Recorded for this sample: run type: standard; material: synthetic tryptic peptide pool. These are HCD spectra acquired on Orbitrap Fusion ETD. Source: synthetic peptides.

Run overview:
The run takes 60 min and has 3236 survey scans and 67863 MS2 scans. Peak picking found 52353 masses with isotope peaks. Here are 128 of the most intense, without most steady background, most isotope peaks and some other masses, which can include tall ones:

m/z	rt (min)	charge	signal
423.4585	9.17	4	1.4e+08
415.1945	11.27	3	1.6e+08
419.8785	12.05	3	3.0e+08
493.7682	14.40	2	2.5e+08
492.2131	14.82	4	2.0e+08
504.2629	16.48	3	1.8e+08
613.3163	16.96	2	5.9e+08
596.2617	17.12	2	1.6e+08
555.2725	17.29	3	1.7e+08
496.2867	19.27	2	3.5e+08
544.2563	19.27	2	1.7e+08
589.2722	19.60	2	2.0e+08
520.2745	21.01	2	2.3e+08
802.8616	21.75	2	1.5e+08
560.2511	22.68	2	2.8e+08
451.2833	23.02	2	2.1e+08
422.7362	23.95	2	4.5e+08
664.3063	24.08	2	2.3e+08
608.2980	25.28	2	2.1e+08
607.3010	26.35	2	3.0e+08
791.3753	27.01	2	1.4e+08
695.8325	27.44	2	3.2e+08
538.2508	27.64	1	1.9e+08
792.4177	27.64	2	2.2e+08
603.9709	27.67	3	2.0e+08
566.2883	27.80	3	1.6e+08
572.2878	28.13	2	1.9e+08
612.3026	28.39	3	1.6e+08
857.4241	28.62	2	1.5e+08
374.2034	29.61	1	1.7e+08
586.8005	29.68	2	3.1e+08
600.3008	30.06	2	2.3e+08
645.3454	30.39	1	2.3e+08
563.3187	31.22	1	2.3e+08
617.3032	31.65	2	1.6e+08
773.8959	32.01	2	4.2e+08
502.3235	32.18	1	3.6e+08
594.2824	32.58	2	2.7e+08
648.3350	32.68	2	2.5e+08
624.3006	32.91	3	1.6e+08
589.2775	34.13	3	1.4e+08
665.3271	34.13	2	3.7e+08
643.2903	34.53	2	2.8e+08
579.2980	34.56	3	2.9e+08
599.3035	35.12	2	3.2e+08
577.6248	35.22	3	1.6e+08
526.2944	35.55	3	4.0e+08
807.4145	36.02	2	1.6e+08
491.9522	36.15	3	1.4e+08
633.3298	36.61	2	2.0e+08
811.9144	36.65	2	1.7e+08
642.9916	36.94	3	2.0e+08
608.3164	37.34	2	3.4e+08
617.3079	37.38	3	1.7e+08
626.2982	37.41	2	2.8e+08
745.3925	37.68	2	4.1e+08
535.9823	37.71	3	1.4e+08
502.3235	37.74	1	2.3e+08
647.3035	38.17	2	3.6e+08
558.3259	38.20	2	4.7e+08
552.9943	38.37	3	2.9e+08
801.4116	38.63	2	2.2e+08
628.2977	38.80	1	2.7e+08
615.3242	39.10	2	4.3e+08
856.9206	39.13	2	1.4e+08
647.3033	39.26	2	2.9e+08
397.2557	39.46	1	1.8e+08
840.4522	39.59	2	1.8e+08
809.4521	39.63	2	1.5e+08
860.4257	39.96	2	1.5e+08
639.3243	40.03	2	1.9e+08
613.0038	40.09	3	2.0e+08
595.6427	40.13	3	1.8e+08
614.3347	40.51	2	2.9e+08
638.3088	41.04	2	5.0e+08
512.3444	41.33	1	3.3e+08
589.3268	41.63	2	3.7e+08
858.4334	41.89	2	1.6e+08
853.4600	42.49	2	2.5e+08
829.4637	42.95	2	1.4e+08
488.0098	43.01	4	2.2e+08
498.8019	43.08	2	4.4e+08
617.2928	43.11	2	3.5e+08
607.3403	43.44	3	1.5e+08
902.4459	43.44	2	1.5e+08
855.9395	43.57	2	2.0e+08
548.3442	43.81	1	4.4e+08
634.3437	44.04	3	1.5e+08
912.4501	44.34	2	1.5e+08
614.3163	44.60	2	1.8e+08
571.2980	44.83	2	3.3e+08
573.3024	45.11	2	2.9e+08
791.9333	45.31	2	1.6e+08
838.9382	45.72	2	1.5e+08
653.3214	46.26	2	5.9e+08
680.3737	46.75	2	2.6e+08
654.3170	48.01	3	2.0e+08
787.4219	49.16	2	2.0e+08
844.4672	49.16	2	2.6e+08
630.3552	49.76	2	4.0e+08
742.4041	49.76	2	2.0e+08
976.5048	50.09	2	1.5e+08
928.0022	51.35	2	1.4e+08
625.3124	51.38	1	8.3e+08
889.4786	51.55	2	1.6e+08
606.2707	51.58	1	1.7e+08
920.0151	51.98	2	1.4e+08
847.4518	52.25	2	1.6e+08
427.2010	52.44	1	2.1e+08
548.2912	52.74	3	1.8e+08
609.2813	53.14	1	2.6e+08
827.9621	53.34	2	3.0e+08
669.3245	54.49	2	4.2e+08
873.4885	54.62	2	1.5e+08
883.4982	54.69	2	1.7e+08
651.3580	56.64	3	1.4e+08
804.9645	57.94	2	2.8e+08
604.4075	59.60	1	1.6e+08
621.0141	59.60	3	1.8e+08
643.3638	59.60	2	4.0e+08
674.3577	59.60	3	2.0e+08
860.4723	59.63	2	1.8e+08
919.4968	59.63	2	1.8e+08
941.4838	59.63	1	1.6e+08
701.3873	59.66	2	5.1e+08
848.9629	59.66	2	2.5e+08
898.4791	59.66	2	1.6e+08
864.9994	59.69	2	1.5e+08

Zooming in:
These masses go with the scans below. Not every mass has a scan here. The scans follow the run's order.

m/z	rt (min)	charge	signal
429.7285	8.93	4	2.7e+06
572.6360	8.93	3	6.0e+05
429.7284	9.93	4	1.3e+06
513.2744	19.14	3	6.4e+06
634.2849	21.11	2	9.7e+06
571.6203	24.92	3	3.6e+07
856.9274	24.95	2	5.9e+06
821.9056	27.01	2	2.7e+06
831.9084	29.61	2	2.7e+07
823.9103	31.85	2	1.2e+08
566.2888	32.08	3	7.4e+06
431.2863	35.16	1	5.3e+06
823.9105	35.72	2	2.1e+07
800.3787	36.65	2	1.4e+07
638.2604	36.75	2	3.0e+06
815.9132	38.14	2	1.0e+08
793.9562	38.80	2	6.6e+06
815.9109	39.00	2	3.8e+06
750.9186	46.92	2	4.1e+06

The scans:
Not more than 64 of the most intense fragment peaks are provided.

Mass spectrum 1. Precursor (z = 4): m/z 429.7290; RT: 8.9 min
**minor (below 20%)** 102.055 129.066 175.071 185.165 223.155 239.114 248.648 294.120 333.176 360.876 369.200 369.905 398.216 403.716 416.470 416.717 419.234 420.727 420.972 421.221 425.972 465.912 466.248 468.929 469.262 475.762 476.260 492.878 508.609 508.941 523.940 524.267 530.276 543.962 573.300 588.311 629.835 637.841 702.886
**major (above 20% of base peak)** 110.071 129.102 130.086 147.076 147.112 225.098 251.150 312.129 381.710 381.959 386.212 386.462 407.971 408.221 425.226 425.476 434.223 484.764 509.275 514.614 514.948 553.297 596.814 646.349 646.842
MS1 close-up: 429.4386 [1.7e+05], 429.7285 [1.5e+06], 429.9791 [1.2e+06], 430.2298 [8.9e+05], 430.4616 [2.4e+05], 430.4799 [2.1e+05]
Matched peaks:
- y_1 +K, 147.11
- y_3 +GE, 333.18
- y_4 +T, 434.22
- y_7++ +RIH, 420.73
- y_8++ +Q, 484.76
- y_9++ +H, 553.30
- y_9+++, 369.20
- y_10++ +S, 596.81
- y_10+++, 398.22
- y_11++ +V, 646.35
- y_12++ +L, 702.89
- y_12+++, 468.93
- y_13+++ +H, 514.61
- y_13++++, 386.21
- y_14++++ +S, 407.97
- b_2 +SS, 175.07
- b_3 +H, 312.13
- b_10++, 573.30
- b_14+++, 523.94
- y_1-H2O, 129.10
- y_1-NH3, 130.09
- y_8-H2O++, 475.76
- y_8-NH3++, 476.26
- y_10-NH3++, 588.31
- y_11-NH3++, 637.84
- b_3-H2O, 294.12
- a_2, 147.08
- precursor-NH3++++, 425.48
- int HL-CO, 223.16
- int SH, 225.10
- int HT, 239.11
- int HL, 251.15
- imm E, 102.06
- imm H, 110.07
- y_13++++ M+1, 386.46
- y_14++++ M+1, 408.22
- y_7++ M+1, 421.22
- y_12+++ M+1, 469.26
- y_13+++ M+1, 514.95
- b_14+++ M+1, 524.27
- y_11++ M+1, 646.84
Candidate: SSHLVSHQRIHTGEK (confidence 99%)

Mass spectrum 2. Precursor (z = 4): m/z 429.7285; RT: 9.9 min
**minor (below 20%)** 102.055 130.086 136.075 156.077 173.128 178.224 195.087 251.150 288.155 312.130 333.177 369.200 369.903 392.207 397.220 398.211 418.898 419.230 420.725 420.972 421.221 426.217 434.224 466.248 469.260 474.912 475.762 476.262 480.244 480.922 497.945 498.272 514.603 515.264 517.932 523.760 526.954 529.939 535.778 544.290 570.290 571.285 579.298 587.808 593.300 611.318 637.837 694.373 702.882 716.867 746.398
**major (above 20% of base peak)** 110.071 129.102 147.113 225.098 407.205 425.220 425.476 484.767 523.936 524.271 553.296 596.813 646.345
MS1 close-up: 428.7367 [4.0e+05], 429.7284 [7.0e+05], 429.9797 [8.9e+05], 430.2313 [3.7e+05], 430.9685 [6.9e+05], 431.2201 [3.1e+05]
Same precursor as scan 1. Shared peaks include scan 1's y_4, y_8++, y_9++, y_9+++, y_10++, y_10+++, y_11++ and y_12++.
Matched peaks:
- y_1 +K, 147.11
- y_3 +GE, 333.18
- y_4 +T, 434.22
- y_5 +H, 571.29
- y_8++ +QRI, 484.77
- y_9++ +H, 553.30
- y_9+++, 369.20
- y_10++ +S, 596.81
- y_10+++, 398.21
- y_11++ +V, 646.35
- y_12++ +L, 702.88
- b_3 +SSH, 312.13
- b_4 +L, 425.22
- b_6 +VS, 611.32
- b_13+++, 480.92
- b_14+++ +E, 523.94
- y_1-H2O, 129.10
- y_1-NH3, 130.09
- y_8-H2O++, 475.76
- y_9-H2O++, 544.29
- y_10-H2O++, 587.81
- y_11-NH3++, 637.84
- y_12-NH3++, 694.37
- b_4-H2O, 407.21
- b_6-H2O, 593.30
- a_4, 397.22
- precursor-NH3++++, 425.48
- int SH, 225.10
- int HL, 251.15
- imm E, 102.06
- imm H, 110.07
- b_4 M+1, 426.22
- b_14+++ M+1, 524.27
Candidate: SSHLVSHQRIHTGEK (confidence 98%)

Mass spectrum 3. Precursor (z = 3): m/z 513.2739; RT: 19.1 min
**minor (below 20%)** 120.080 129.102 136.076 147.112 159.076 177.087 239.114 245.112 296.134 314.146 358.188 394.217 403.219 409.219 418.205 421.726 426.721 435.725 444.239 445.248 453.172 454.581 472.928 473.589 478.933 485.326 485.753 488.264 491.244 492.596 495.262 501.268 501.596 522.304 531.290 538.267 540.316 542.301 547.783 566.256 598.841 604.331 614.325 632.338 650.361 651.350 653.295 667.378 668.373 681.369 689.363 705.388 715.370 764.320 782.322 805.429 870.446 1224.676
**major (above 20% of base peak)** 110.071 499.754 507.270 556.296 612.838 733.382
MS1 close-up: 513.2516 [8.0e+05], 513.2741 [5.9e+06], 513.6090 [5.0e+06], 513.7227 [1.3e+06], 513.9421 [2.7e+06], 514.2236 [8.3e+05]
Matched peaks:
- y_2 +TG, 177.09
- y_3 +H, 314.15
- y_5 +II, 540.32
- y_6 +Q, 668.37
- y_7 +H, 805.43
- y_7++, 403.22
- y_11++, 604.33
- b_4, 418.21
- b_5 +L, 531.29
- b_6 +T, 632.34
- b_7 +T, 733.38
- b_8 +H, 870.45
- b_8++, 435.73
- b_9++ +Q, 499.75
- b_10++ +I, 556.30
- b_11 +I, 1224.68
- b_11++, 612.84
- b_12++ +H, 681.37
- y_2-H2O, 159.08
- y_3-H2O, 296.13
- y_4-H2O, 409.22
- y_5-H2O, 522.30
- y_6-H2O, 650.36
- y_6-NH3, 651.35
- y_7-H2O++, 394.22
- y_9-H2O++, 495.26
- b_6-H2O, 614.33
- b_7-H2O, 715.37
- b_7-H2O++, 358.19
- b_8-H2O++, 426.72
- b_9-NH3++, 491.24
- b_10-NH3++, 547.78
- a_7, 705.39
- precursor-H2O+++, 507.27
- int TH, 239.11
- imm H, 110.07
Candidate: RSSSLTTHQIIHTG (confidence 99%)

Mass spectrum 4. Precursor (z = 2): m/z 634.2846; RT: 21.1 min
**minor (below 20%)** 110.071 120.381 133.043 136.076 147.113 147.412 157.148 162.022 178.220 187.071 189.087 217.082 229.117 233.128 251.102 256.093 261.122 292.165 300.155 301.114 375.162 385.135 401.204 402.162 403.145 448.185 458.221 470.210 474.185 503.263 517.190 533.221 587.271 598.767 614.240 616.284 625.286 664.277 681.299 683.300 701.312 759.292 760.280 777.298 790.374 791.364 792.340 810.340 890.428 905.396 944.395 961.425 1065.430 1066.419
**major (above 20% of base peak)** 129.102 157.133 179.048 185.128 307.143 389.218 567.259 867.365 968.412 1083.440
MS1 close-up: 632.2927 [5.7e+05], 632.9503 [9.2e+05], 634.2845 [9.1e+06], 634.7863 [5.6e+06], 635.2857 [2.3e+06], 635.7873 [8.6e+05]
Matched peaks:
- y_1 +C[Carbamidomethyl], 179.05
- y_2 +K, 307.14
- y_3 +Y, 470.21
- y_4 +P, 567.26
- y_5 +N, 681.30
- y_6 +E, 810.34
- y_7 +G, 867.37
- y_8 +T, 968.41
- y_9 +D, 1083.44
- y_10++ +I, 598.77
- b_2 +AI, 185.13
- b_3 +D, 300.16
- b_4 +T, 401.20
- b_5 +G, 458.22
- b_6 +E, 587.27
- b_7 +N, 701.31
- b_9 +PY, 961.43
- y_5-NH3, 664.28
- y_6-H2O, 792.34
- y_9-H2O, 1065.43
- y_9-NH3, 1066.42
- y_9-H2O++, 533.22
- b_7-H2O, 683.30
- b_9-NH3, 944.40
- a_2, 157.13
- precursor-H2O++, 625.29
- int GE, 187.07
- int DT-CO, 189.09
- int DT, 217.08
- int ID, 229.12
- int PY-CO, 233.13
- int PY, 261.12
- int YK, 292.17
- int GEN, 301.11
- int NPY, 375.16
- int PYK, 389.22
- int TGEN, 402.16
- int DTGE, 403.15
- int NPYK, 503.26
- imm C(cam), 133.04
- imm Y, 136.08
Candidate: AIDTGENPYKC[Carbamidomethyl] (confidence 99%)

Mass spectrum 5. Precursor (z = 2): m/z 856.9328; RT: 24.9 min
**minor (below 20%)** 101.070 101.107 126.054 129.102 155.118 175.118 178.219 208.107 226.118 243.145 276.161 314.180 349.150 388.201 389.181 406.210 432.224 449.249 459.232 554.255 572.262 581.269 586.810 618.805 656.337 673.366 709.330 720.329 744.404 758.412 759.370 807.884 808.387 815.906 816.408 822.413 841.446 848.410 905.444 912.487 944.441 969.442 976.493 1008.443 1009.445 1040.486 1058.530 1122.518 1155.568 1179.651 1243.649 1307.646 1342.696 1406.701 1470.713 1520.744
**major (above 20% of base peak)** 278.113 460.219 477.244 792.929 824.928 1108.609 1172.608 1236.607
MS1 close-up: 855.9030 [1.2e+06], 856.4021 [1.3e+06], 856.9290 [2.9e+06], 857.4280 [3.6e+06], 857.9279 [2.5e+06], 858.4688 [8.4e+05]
Matched peaks:
- y_1 +R, 175.12
- y_5, 581.27
- y_6 +Q, 709.33
- y_7 +L, 822.41
- y_8 +M[Oxidation], 969.44
- y_9 +A, 1040.49
- y_11 +PV, 1236.61
- y_11++, 618.81
- y_12 +A, 1307.65
- y_13 +Y, 1470.71
- b_2 +KN, 243.15
- b_3 +Y, 406.21
- b_4 +A, 477.24
- b_6 +PV, 673.37
- b_7 +A, 744.40
- y_7-CH4SO, 758.41
- y_8-CH4SO, 905.44
- y_9-CH4SO, 976.49
- y_10-NH3, 1122.52
- y_11-CH4SO, 1172.61
- y_11-CH4SO++, 586.81
- y_12-CH4SO, 1243.65
- y_13-CH4SO, 1406.70
- y_14-CH4SO, 1520.74
- b_2-NH3, 226.12
- b_3-H2O, 388.20
- b_3-NH3, 389.18
- b_4-H2O, 459.23
- b_4-NH3, 460.22
- b_6-NH3, 656.34
- a_1, 101.11
- a_4, 449.25
- precursor-CH4SO++, 824.93
- precursor-NH3++, 848.41
- int NYA, 349.15
- imm Q, 101.07
Candidate: KNYAPVAM[Oxidation]LQSAM[Oxidation]TR (confidence 90%)

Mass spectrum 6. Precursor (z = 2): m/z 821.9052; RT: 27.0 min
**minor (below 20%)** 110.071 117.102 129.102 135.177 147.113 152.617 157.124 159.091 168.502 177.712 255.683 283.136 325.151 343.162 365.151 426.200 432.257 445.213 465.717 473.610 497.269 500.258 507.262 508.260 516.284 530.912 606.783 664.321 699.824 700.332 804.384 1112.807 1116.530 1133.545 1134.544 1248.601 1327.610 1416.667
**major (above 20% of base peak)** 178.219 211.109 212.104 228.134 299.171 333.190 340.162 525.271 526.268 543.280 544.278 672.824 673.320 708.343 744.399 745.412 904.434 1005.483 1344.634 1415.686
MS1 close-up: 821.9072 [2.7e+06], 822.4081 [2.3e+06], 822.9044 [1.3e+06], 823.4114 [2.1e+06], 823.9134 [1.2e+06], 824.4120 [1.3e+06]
Matched peaks:
- y_1 +K, 147.11
- y_2 +W, 333.19
- y_3 +V, 432.26
- y_6 +PNT, 744.40
- y_7 +C[Carbamidomethyl], 904.43
- y_8 +T, 1005.48
- y_9 +Q, 1133.55
- y_11 +PN, 1344.63
- y_11++, 672.82
- b_3 +AQV, 299.17
- y_1-H2O, 129.10
- y_4-NH3, 516.28
- y_9-NH3, 1116.53
- y_11-NH3, 1327.61
- y_11-NH3++, 664.32
- int PNQ, 340.16
- imm W, 159.09
- y_11++ M+1, 673.32
- y_6 M+1, 745.41
- y_9 M+1, 1134.54
Candidate: AQVPNQTC[Carbamidomethyl]PNTVWK (confidence 99%)

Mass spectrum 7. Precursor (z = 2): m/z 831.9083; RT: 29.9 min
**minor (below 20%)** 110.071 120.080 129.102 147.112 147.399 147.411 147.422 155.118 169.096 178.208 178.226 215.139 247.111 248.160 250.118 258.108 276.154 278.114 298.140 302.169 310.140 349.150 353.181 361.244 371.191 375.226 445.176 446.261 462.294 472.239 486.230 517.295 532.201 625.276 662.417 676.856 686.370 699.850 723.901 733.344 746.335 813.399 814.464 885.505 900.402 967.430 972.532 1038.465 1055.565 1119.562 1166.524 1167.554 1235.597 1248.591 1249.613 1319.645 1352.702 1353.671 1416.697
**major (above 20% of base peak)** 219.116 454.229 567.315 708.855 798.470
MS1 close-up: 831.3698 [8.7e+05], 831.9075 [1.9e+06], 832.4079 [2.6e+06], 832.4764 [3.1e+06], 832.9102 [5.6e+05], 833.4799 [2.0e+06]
Matched peaks:
- y_1 +K, 147.11
- y_2 +E, 276.15
- y_3 +V, 375.23
- y_4 +A, 446.26
- y_5 +A, 517.30
- y_8 +PAL, 798.47
- y_9 +S, 885.51
- y_10 +S, 972.53
- y_11 +M[Oxidation], 1119.56
- y_13 +AE, 1319.65
- y_14 +P, 1416.70
- y_14++, 708.86
- b_2 +M[Oxidation]V, 247.11
- y_1-H2O, 129.10
- y_11-CH4SO, 1055.57
- y_14-CH4SO, 1352.70
- y_14-CH4SO++, 676.86
- y_14-H2O++, 699.85
- a_2, 219.12
- int PA, 169.10
- int PAE, 298.14
- int AAVE, 371.19
- int PAEM[Oxidation], 445.18
- int PAEM[Oxidation]S, 532.20
Candidate: M[Oxidation]VPAEM[Oxidation]SSPALAAVEK (confidence 99%)

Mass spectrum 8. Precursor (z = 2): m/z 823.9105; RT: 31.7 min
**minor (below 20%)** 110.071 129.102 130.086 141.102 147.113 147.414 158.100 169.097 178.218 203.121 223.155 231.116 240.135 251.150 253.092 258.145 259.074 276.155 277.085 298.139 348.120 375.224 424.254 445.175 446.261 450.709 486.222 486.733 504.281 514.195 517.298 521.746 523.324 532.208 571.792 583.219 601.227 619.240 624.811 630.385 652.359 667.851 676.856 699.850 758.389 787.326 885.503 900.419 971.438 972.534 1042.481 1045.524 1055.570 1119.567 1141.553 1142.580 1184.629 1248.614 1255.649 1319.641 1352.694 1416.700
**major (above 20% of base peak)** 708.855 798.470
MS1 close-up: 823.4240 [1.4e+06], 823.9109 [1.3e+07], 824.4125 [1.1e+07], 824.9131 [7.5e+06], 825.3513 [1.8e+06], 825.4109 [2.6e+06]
Compared with scan 7, the neutral mass is about 16.00 Da lighter. The peaks in common include scan 7's y_5, y_8, y_9, y_10, y_11, y_13, y_14 and y_14++. Shifted by that mass: scan 7's b_2 to 231.12.
Matched peaks:
- y_1 +K, 147.11
- y_2 +E, 276.16
- y_3 +V, 375.22
- y_4 +A, 446.26
- y_5 +A, 517.30
- y_6 +L, 630.39
- y_8 +PA, 798.47
- y_9 +S, 885.50
- y_10 +S, 972.53
- y_11 +M[Oxidation], 1119.57
- y_12 +E, 1248.61
- y_12++, 624.81
- y_13 +A, 1319.64
- y_14 +P, 1416.70
- y_14++, 708.86
- y_15++ +V, 758.39
- b_2 +MV, 231.12
- y_1-H2O, 129.10
- y_1-NH3, 130.09
- y_2-H2O, 258.15
- y_11-CH4SO, 1055.57
- y_12-CH4SO, 1184.63
- y_13-CH4SO, 1255.65
- y_14-CH4SO, 1352.69
- y_14-CH4SO++, 676.86
- y_14-H2O++, 699.85
- a_2, 203.12
- int PA-CO, 141.10
- int PA, 169.10
- int EM[Oxidation]-H2O, 259.07
- int EM[Oxidation], 277.09
- int PAE, 298.14
- int AEM[Oxidation], 348.12
- int PALAA, 424.25
- int PAEM[Oxidation], 445.18
- int PALAAV, 523.32
- int PAEM[Oxidation]S, 532.21
- int PAEM[Oxidation]SS, 619.24
Candidate: MVPAEM[Oxidation]SSPALAAVEK (confidence 99%)

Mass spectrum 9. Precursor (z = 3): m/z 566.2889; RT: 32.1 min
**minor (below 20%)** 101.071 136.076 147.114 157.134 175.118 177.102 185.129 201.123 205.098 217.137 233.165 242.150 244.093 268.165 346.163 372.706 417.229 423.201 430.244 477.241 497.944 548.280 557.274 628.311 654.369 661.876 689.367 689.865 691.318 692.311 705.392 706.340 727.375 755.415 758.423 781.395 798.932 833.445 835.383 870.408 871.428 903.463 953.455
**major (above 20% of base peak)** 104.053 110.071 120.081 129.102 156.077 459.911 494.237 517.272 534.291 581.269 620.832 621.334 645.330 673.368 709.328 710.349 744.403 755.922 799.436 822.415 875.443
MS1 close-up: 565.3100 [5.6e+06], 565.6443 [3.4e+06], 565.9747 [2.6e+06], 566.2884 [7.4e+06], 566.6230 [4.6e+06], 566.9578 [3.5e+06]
Relative to scan 5, the neutral mass is about 16.01 Da lighter. Shared peaks include that scan's b_4, b_6, b_7, y_1, y_5, y_6 and y_7. Moved by the same mass: that scan's y_8 to 953.46.
Matched peaks:
- y_1 +R, 175.12
- y_3 +M[Oxidation]T, 423.20
- y_4 +A, 494.24
- y_5 +S, 581.27
- y_6 +Q, 709.33
- y_7 +L, 822.42
- y_8 +M, 953.46
- b_4, 477.24
- b_6 +PV, 673.37
- b_7 +A, 744.40
- b_7++, 372.71
- b_8 +M, 875.44
- y_4-CH4SO, 430.24
- y_5-CH4SO, 517.27
- y_6-CH4SO, 645.33
- y_6-H2O, 691.32
- y_6-NH3, 692.31
- y_6-H2O++, 346.16
- y_7-CH4SO, 758.42
- b_5-NH3, 557.27
- b_7-NH3, 727.38
- int LQ, 242.15
- int APV, 268.17
- imm Q, 101.07
- imm M, 104.05
- imm Y, 136.08
Candidate: KNYAPVAMLQSAM[Oxidation]TR (confidence 99%)

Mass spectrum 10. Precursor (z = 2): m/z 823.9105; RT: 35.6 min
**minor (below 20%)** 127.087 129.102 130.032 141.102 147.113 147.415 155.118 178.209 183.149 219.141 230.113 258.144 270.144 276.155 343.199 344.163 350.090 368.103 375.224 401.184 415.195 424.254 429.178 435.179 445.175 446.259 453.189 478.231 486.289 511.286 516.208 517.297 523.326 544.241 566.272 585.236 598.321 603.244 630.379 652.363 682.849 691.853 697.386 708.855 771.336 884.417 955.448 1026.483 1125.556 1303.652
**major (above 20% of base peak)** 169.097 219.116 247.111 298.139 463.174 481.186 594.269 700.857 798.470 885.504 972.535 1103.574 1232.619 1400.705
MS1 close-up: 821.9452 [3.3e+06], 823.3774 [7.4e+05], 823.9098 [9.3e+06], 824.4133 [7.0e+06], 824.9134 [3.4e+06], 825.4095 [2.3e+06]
The same precursor as scan 8, but 4 min later. A modification may sit on another residue here, which would move the fragments between the two sites. Shared peaks include scan 8's y_2, y_3, y_4, y_5, y_6, y_8, y_9 and y_10.
Matched peaks:
- y_1 +K, 147.11
- y_2 +E, 276.16
- y_3 +V, 375.22
- y_4 +A, 446.26
- y_5 +A, 517.30
- y_6 +L, 630.38
- y_8 +PA, 798.47
- y_9 +S, 885.50
- y_10 +S, 972.54
- y_11 +M, 1103.57
- y_12 +E, 1232.62
- y_13 +A, 1303.65
- y_14 +P, 1400.71
- y_14++, 700.86
- b_2 +M[Oxidation]V, 247.11
- b_3 +P, 344.16
- b_4 +A, 415.20
- b_5 +E, 544.24
- y_1-H2O, 129.10
- y_2-H2O, 258.14
- y_14-H2O++, 691.85
- a_2, 219.12
- int PA-CO, 141.10
- int PA, 169.10
- int PAE, 298.14
- int PALAA, 424.25
- int PAEM, 429.18
- int PAEMS, 516.21
- int PALAAV, 523.33
- int PAEMSS, 603.24
Candidate: M[Oxidation]VPAEMSSPALAAVEK (confidence 99%)

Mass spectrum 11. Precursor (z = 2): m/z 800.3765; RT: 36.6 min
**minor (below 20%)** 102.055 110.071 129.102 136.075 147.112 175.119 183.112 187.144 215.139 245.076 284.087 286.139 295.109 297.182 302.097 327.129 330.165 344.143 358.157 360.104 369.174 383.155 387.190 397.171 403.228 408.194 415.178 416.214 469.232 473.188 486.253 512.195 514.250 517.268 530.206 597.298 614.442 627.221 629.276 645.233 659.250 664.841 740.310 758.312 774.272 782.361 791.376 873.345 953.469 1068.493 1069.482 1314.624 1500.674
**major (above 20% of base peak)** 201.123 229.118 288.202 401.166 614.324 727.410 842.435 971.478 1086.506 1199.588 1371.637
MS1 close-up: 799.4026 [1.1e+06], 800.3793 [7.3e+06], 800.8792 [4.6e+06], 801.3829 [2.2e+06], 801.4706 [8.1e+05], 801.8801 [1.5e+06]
Matched peaks:
- y_1 +R, 175.12
- y_2 +L, 288.20
- y_3 +D, 403.23
- y_4 +N, 517.27
- y_5 +P, 614.32
- y_6 +L, 727.41
- y_7 +D, 842.44
- y_8 +E, 971.48
- y_9 +D, 1086.51
- y_10 +L, 1199.59
- y_11 +D, 1314.62
- y_12 +G, 1371.64
- y_13 +E, 1500.67
- b_2 +VE, 229.12
- b_3 +G, 286.14
- b_4 +D, 401.17
- b_5 +L, 514.25
- b_6 +D, 629.28
- b_7 +E, 758.31
- b_8 +D, 873.35
- y_5-NH3, 597.30
- y_8-H2O, 953.47
- y_9-H2O, 1068.49
- y_9-NH3, 1069.48
- b_4-H2O, 383.16
- b_7-H2O, 740.31
- a_2, 201.12
- a_5, 486.25
- precursor-H2O++, 791.38
- int DE, 245.08
- int EGD-H2O, 284.09
- int EGD, 302.10
- int PND, 327.13
- int DLD, 344.14
- int LDE, 358.16
- int DED, 360.10
- int EGDL, 415.18
- int DLDE, 473.19
- imm E, 102.06
Candidate: VEGDLDEDLPNDLR (confidence 99%)

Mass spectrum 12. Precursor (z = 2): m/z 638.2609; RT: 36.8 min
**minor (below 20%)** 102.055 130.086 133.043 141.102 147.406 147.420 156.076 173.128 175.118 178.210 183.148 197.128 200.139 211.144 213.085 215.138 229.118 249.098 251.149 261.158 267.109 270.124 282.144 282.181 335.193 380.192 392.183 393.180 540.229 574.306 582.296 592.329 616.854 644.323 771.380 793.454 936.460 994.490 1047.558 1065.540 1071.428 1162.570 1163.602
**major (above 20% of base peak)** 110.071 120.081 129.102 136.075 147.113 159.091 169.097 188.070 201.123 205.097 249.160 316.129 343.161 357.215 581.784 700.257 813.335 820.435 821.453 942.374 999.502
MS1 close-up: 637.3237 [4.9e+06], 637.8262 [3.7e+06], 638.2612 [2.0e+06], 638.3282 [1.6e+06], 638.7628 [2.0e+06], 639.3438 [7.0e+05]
Matched peaks:
- y_1 +W, 205.10
- b_2 +EH, 267.11
- b_3 +I, 380.19
- b_4 +C[Carbamidomethyl], 540.23
- b_5 +C[Carbamidomethyl], 700.26
- b_6 +L, 813.34
- b_7 +E, 942.37
- b_8 +E, 1071.43
- y_2-H2O, 316.13
- b_2-H2O, 249.10
- a_1, 102.06
- imm H, 110.07
- imm C(cam), 133.04
- imm W, 159.09
Candidate: EHIC[Carbamidomethyl]C[Carbamidomethyl]LEEW (confidence 99%)

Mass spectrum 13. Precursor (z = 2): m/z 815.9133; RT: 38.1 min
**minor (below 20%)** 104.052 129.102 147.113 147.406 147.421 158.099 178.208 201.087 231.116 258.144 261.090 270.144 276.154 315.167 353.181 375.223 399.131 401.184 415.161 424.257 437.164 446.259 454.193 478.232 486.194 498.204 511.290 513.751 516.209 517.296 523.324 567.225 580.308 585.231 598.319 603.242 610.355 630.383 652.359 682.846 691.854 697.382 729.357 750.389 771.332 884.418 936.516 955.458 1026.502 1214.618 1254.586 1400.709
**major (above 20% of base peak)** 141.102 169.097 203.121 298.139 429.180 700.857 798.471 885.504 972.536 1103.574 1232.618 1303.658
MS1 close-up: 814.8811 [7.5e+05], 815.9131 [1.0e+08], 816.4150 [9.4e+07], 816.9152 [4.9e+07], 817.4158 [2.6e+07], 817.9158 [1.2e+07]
Relative to scan 8, this peptide measures about 15.99 Da lighter. Recurring here: that scan's y_2, y_3, y_4, y_5, y_6, y_8, y_9 and y_10. Moved by the same mass, divided by the ion's charge: that scan's y_11 to 1103.57, y_12 to 1232.62, y_13 to 1303.66, y_14 to 1400.71, y_14++ to 700.86.
Matched peaks:
- y_1 +K, 147.11
- y_2 +E, 276.15
- y_3 +V, 375.22
- y_4 +A, 446.26
- y_5 +A, 517.30
- y_6 +L, 630.38
- y_8 +PA, 798.47
- y_9 +S, 885.50
- y_10 +S, 972.54
- y_11 +M, 1103.57
- y_12 +E, 1232.62
- y_13 +A, 1303.66
- y_14 +P, 1400.71
- y_14++, 700.86
- y_15++ +V, 750.39
- b_2 +MV, 231.12
- y_1-H2O, 129.10
- y_2-H2O, 258.14
- y_12-H2O, 1214.62
- y_14-H2O++, 691.85
- a_2, 203.12
- int PA-CO, 141.10
- int PA, 169.10
- int AE, 201.09
- int EM, 261.09
- int PAE, 298.14
- int PALAA, 424.26
- int PAEM, 429.18
- int PAEMS, 516.21
- int PALAAV, 523.32
- int PAEMSS, 603.24
- imm M, 104.05
Candidate: MVPAEMSSPALAAVEK (confidence 99%)

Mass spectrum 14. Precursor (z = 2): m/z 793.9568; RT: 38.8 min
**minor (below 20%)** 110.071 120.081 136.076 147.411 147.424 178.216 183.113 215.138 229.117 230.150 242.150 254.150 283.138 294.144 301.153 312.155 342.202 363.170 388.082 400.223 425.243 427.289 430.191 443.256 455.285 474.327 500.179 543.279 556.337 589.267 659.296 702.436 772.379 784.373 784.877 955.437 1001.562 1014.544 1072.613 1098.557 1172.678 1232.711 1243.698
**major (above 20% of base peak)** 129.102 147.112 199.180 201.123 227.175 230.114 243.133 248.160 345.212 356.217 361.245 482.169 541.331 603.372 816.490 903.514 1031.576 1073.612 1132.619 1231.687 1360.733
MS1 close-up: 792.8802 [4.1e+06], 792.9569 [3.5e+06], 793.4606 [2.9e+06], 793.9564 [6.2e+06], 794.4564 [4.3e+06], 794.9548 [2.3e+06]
Matched peaks:
- y_1 +K, 147.11
- y_2 +T, 248.16
- y_3 +I, 361.25
- y_4 +I, 474.33
- y_5 +E, 603.37
- y_6 +V, 702.44
- y_8 +SN, 903.51
- y_9 +Q, 1031.58
- y_10 +T, 1132.62
- y_11 +V, 1231.69
- y_12 +E, 1360.73
- b_2 +LL, 227.18
- b_3 +E, 356.22
- b_4 +V, 455.29
- b_5 +T, 556.34
- y_1-H2O, 129.10
- y_2-H2O, 230.15
- y_8-H2O++, 443.26
- y_9-NH3, 1014.54
- a_2, 199.18
- a_4, 427.29
- int VT-H2O, 183.11
- int VT, 201.12
- int IT, 215.14
- int EV, 229.12
- int TQ, 230.11
- int LE, 243.13
- int SNV-H2O, 283.14
- int SNV, 301.15
- int LEV, 342.20
- int SNVE, 430.19
- y_11 M+1, 1232.71
Candidate: LLEVTQSNVEIITK (confidence 99%)

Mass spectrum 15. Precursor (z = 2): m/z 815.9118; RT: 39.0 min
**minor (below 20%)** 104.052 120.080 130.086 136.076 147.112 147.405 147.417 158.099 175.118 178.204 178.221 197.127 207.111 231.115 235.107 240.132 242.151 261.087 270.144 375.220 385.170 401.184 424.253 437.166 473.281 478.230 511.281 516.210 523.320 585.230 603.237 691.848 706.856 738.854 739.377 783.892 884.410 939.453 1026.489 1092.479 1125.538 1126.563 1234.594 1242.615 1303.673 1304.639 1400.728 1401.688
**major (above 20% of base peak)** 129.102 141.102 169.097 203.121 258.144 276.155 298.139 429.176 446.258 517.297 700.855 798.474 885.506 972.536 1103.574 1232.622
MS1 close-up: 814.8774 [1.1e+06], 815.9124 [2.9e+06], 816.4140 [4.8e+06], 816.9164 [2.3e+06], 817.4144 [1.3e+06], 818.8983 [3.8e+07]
Same precursor as scan 13. Recurring here: scan 13's y_8, y_9, y_10, y_11, y_12, y_13, y_14 and y_14++.
Matched peaks:
- y_1 +K, 147.11
- y_2 +E, 276.16
- y_3 +V, 375.22
- y_4 +A, 446.26
- y_5 +A, 517.30
- y_8 +PAL, 798.47
- y_9 +S, 885.51
- y_10 +S, 972.54
- y_11 +M, 1103.57
- y_12 +E, 1232.62
- y_13 +A, 1303.67
- y_14 +P, 1400.73
- y_14++, 700.86
- b_2 +MV, 231.12
- y_1-H2O, 129.10
- y_1-NH3, 130.09
- y_2-H2O, 258.14
- y_14-H2O++, 691.85
- a_2, 203.12
- int PA-CO, 141.10
- int PA, 169.10
- int VP, 197.13
- int AAV, 242.15
- int EM, 261.09
- int PAE, 298.14
- int PALAA, 424.25
- int PAEM, 429.18
- int PAEMS, 516.21
- int PALAAV, 523.32
- int PAEMSS, 603.24
- imm M, 104.05
Candidate: MVPAEMSSPALAAVEK (confidence 99%)

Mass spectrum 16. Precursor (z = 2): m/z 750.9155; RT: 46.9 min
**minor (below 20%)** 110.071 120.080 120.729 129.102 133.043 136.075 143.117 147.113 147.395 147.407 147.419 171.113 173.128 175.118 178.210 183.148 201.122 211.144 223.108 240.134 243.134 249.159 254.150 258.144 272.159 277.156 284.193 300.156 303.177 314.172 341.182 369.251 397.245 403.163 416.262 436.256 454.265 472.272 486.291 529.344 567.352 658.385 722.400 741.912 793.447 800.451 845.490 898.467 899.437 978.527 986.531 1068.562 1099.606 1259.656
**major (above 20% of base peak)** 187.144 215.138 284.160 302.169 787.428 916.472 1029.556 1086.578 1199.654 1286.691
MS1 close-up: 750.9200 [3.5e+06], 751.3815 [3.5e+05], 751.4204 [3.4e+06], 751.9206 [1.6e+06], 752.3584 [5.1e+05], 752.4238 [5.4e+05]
Matched peaks:
- y_1 +R, 175.12
- y_2 +Q, 303.18
- y_3 +L, 416.26
- y_4 +L, 529.34
- y_5 +E, 658.39
- y_6 +E, 787.43
- y_7 +E, 916.47
- y_8 +L, 1029.56
- y_9 +G, 1086.58
- y_10 +L, 1199.65
- y_11 +S, 1286.69
- b_2 +TL, 215.14
- b_3 +S, 302.17
- b_5 +LG, 472.27
- y_7-H2O, 898.47
- y_7-NH3, 899.44
- y_9-H2O, 1068.56
- b_3-H2O, 284.16
- b_4-H2O, 397.25
- b_5-H2O, 454.27
- b_6-H2O, 567.35
- a_2, 187.14
- precursor-H2O++, 741.91
- int LG-CO, 143.12
- int LG, 171.11
- int LS-CO, 173.13
- int LS, 201.12
- int SLG-H2O, 240.13
- int LE, 243.13
- int SLG, 258.14
- int LGL, 284.19
- int GLE, 300.16
Candidate: TLSLGLEEELLQR (confidence 99%)

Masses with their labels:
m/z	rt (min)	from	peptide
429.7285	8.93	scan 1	SSHLVSHQRIHTGEK
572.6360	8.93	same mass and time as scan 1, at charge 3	SSHLVSHQRIHTGEK
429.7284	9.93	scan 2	SSHLVSHQRIHTGEK
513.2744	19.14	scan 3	RSSSLTTHQIIHTG
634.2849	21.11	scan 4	AIDTGENPYKC[Carbamidomethyl]
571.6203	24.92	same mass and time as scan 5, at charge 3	KNYAPVAM[Oxidation]LQSAM[Oxidation]TR
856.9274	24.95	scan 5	KNYAPVAM[Oxidation]LQSAM[Oxidation]TR
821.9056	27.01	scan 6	AQVPNQTC[Carbamidomethyl]PNTVWK
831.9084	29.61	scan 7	M[Oxidation]VPAEM[Oxidation]SSPALAAVEK
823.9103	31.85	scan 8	MVPAEM[Oxidation]SSPALAAVEK
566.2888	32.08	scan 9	KNYAPVAMLQSAM[Oxidation]TR
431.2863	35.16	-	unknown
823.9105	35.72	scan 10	M[Oxidation]VPAEMSSPALAAVEK
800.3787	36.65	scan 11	VEGDLDEDLPNDLR
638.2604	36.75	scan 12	EHIC[Carbamidomethyl]C[Carbamidomethyl]LEEW
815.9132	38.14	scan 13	MVPAEMSSPALAAVEK
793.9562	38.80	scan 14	LLEVTQSNVEIITK
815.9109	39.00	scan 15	MVPAEMSSPALAAVEK
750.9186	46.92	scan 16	TLSLGLEEELLQR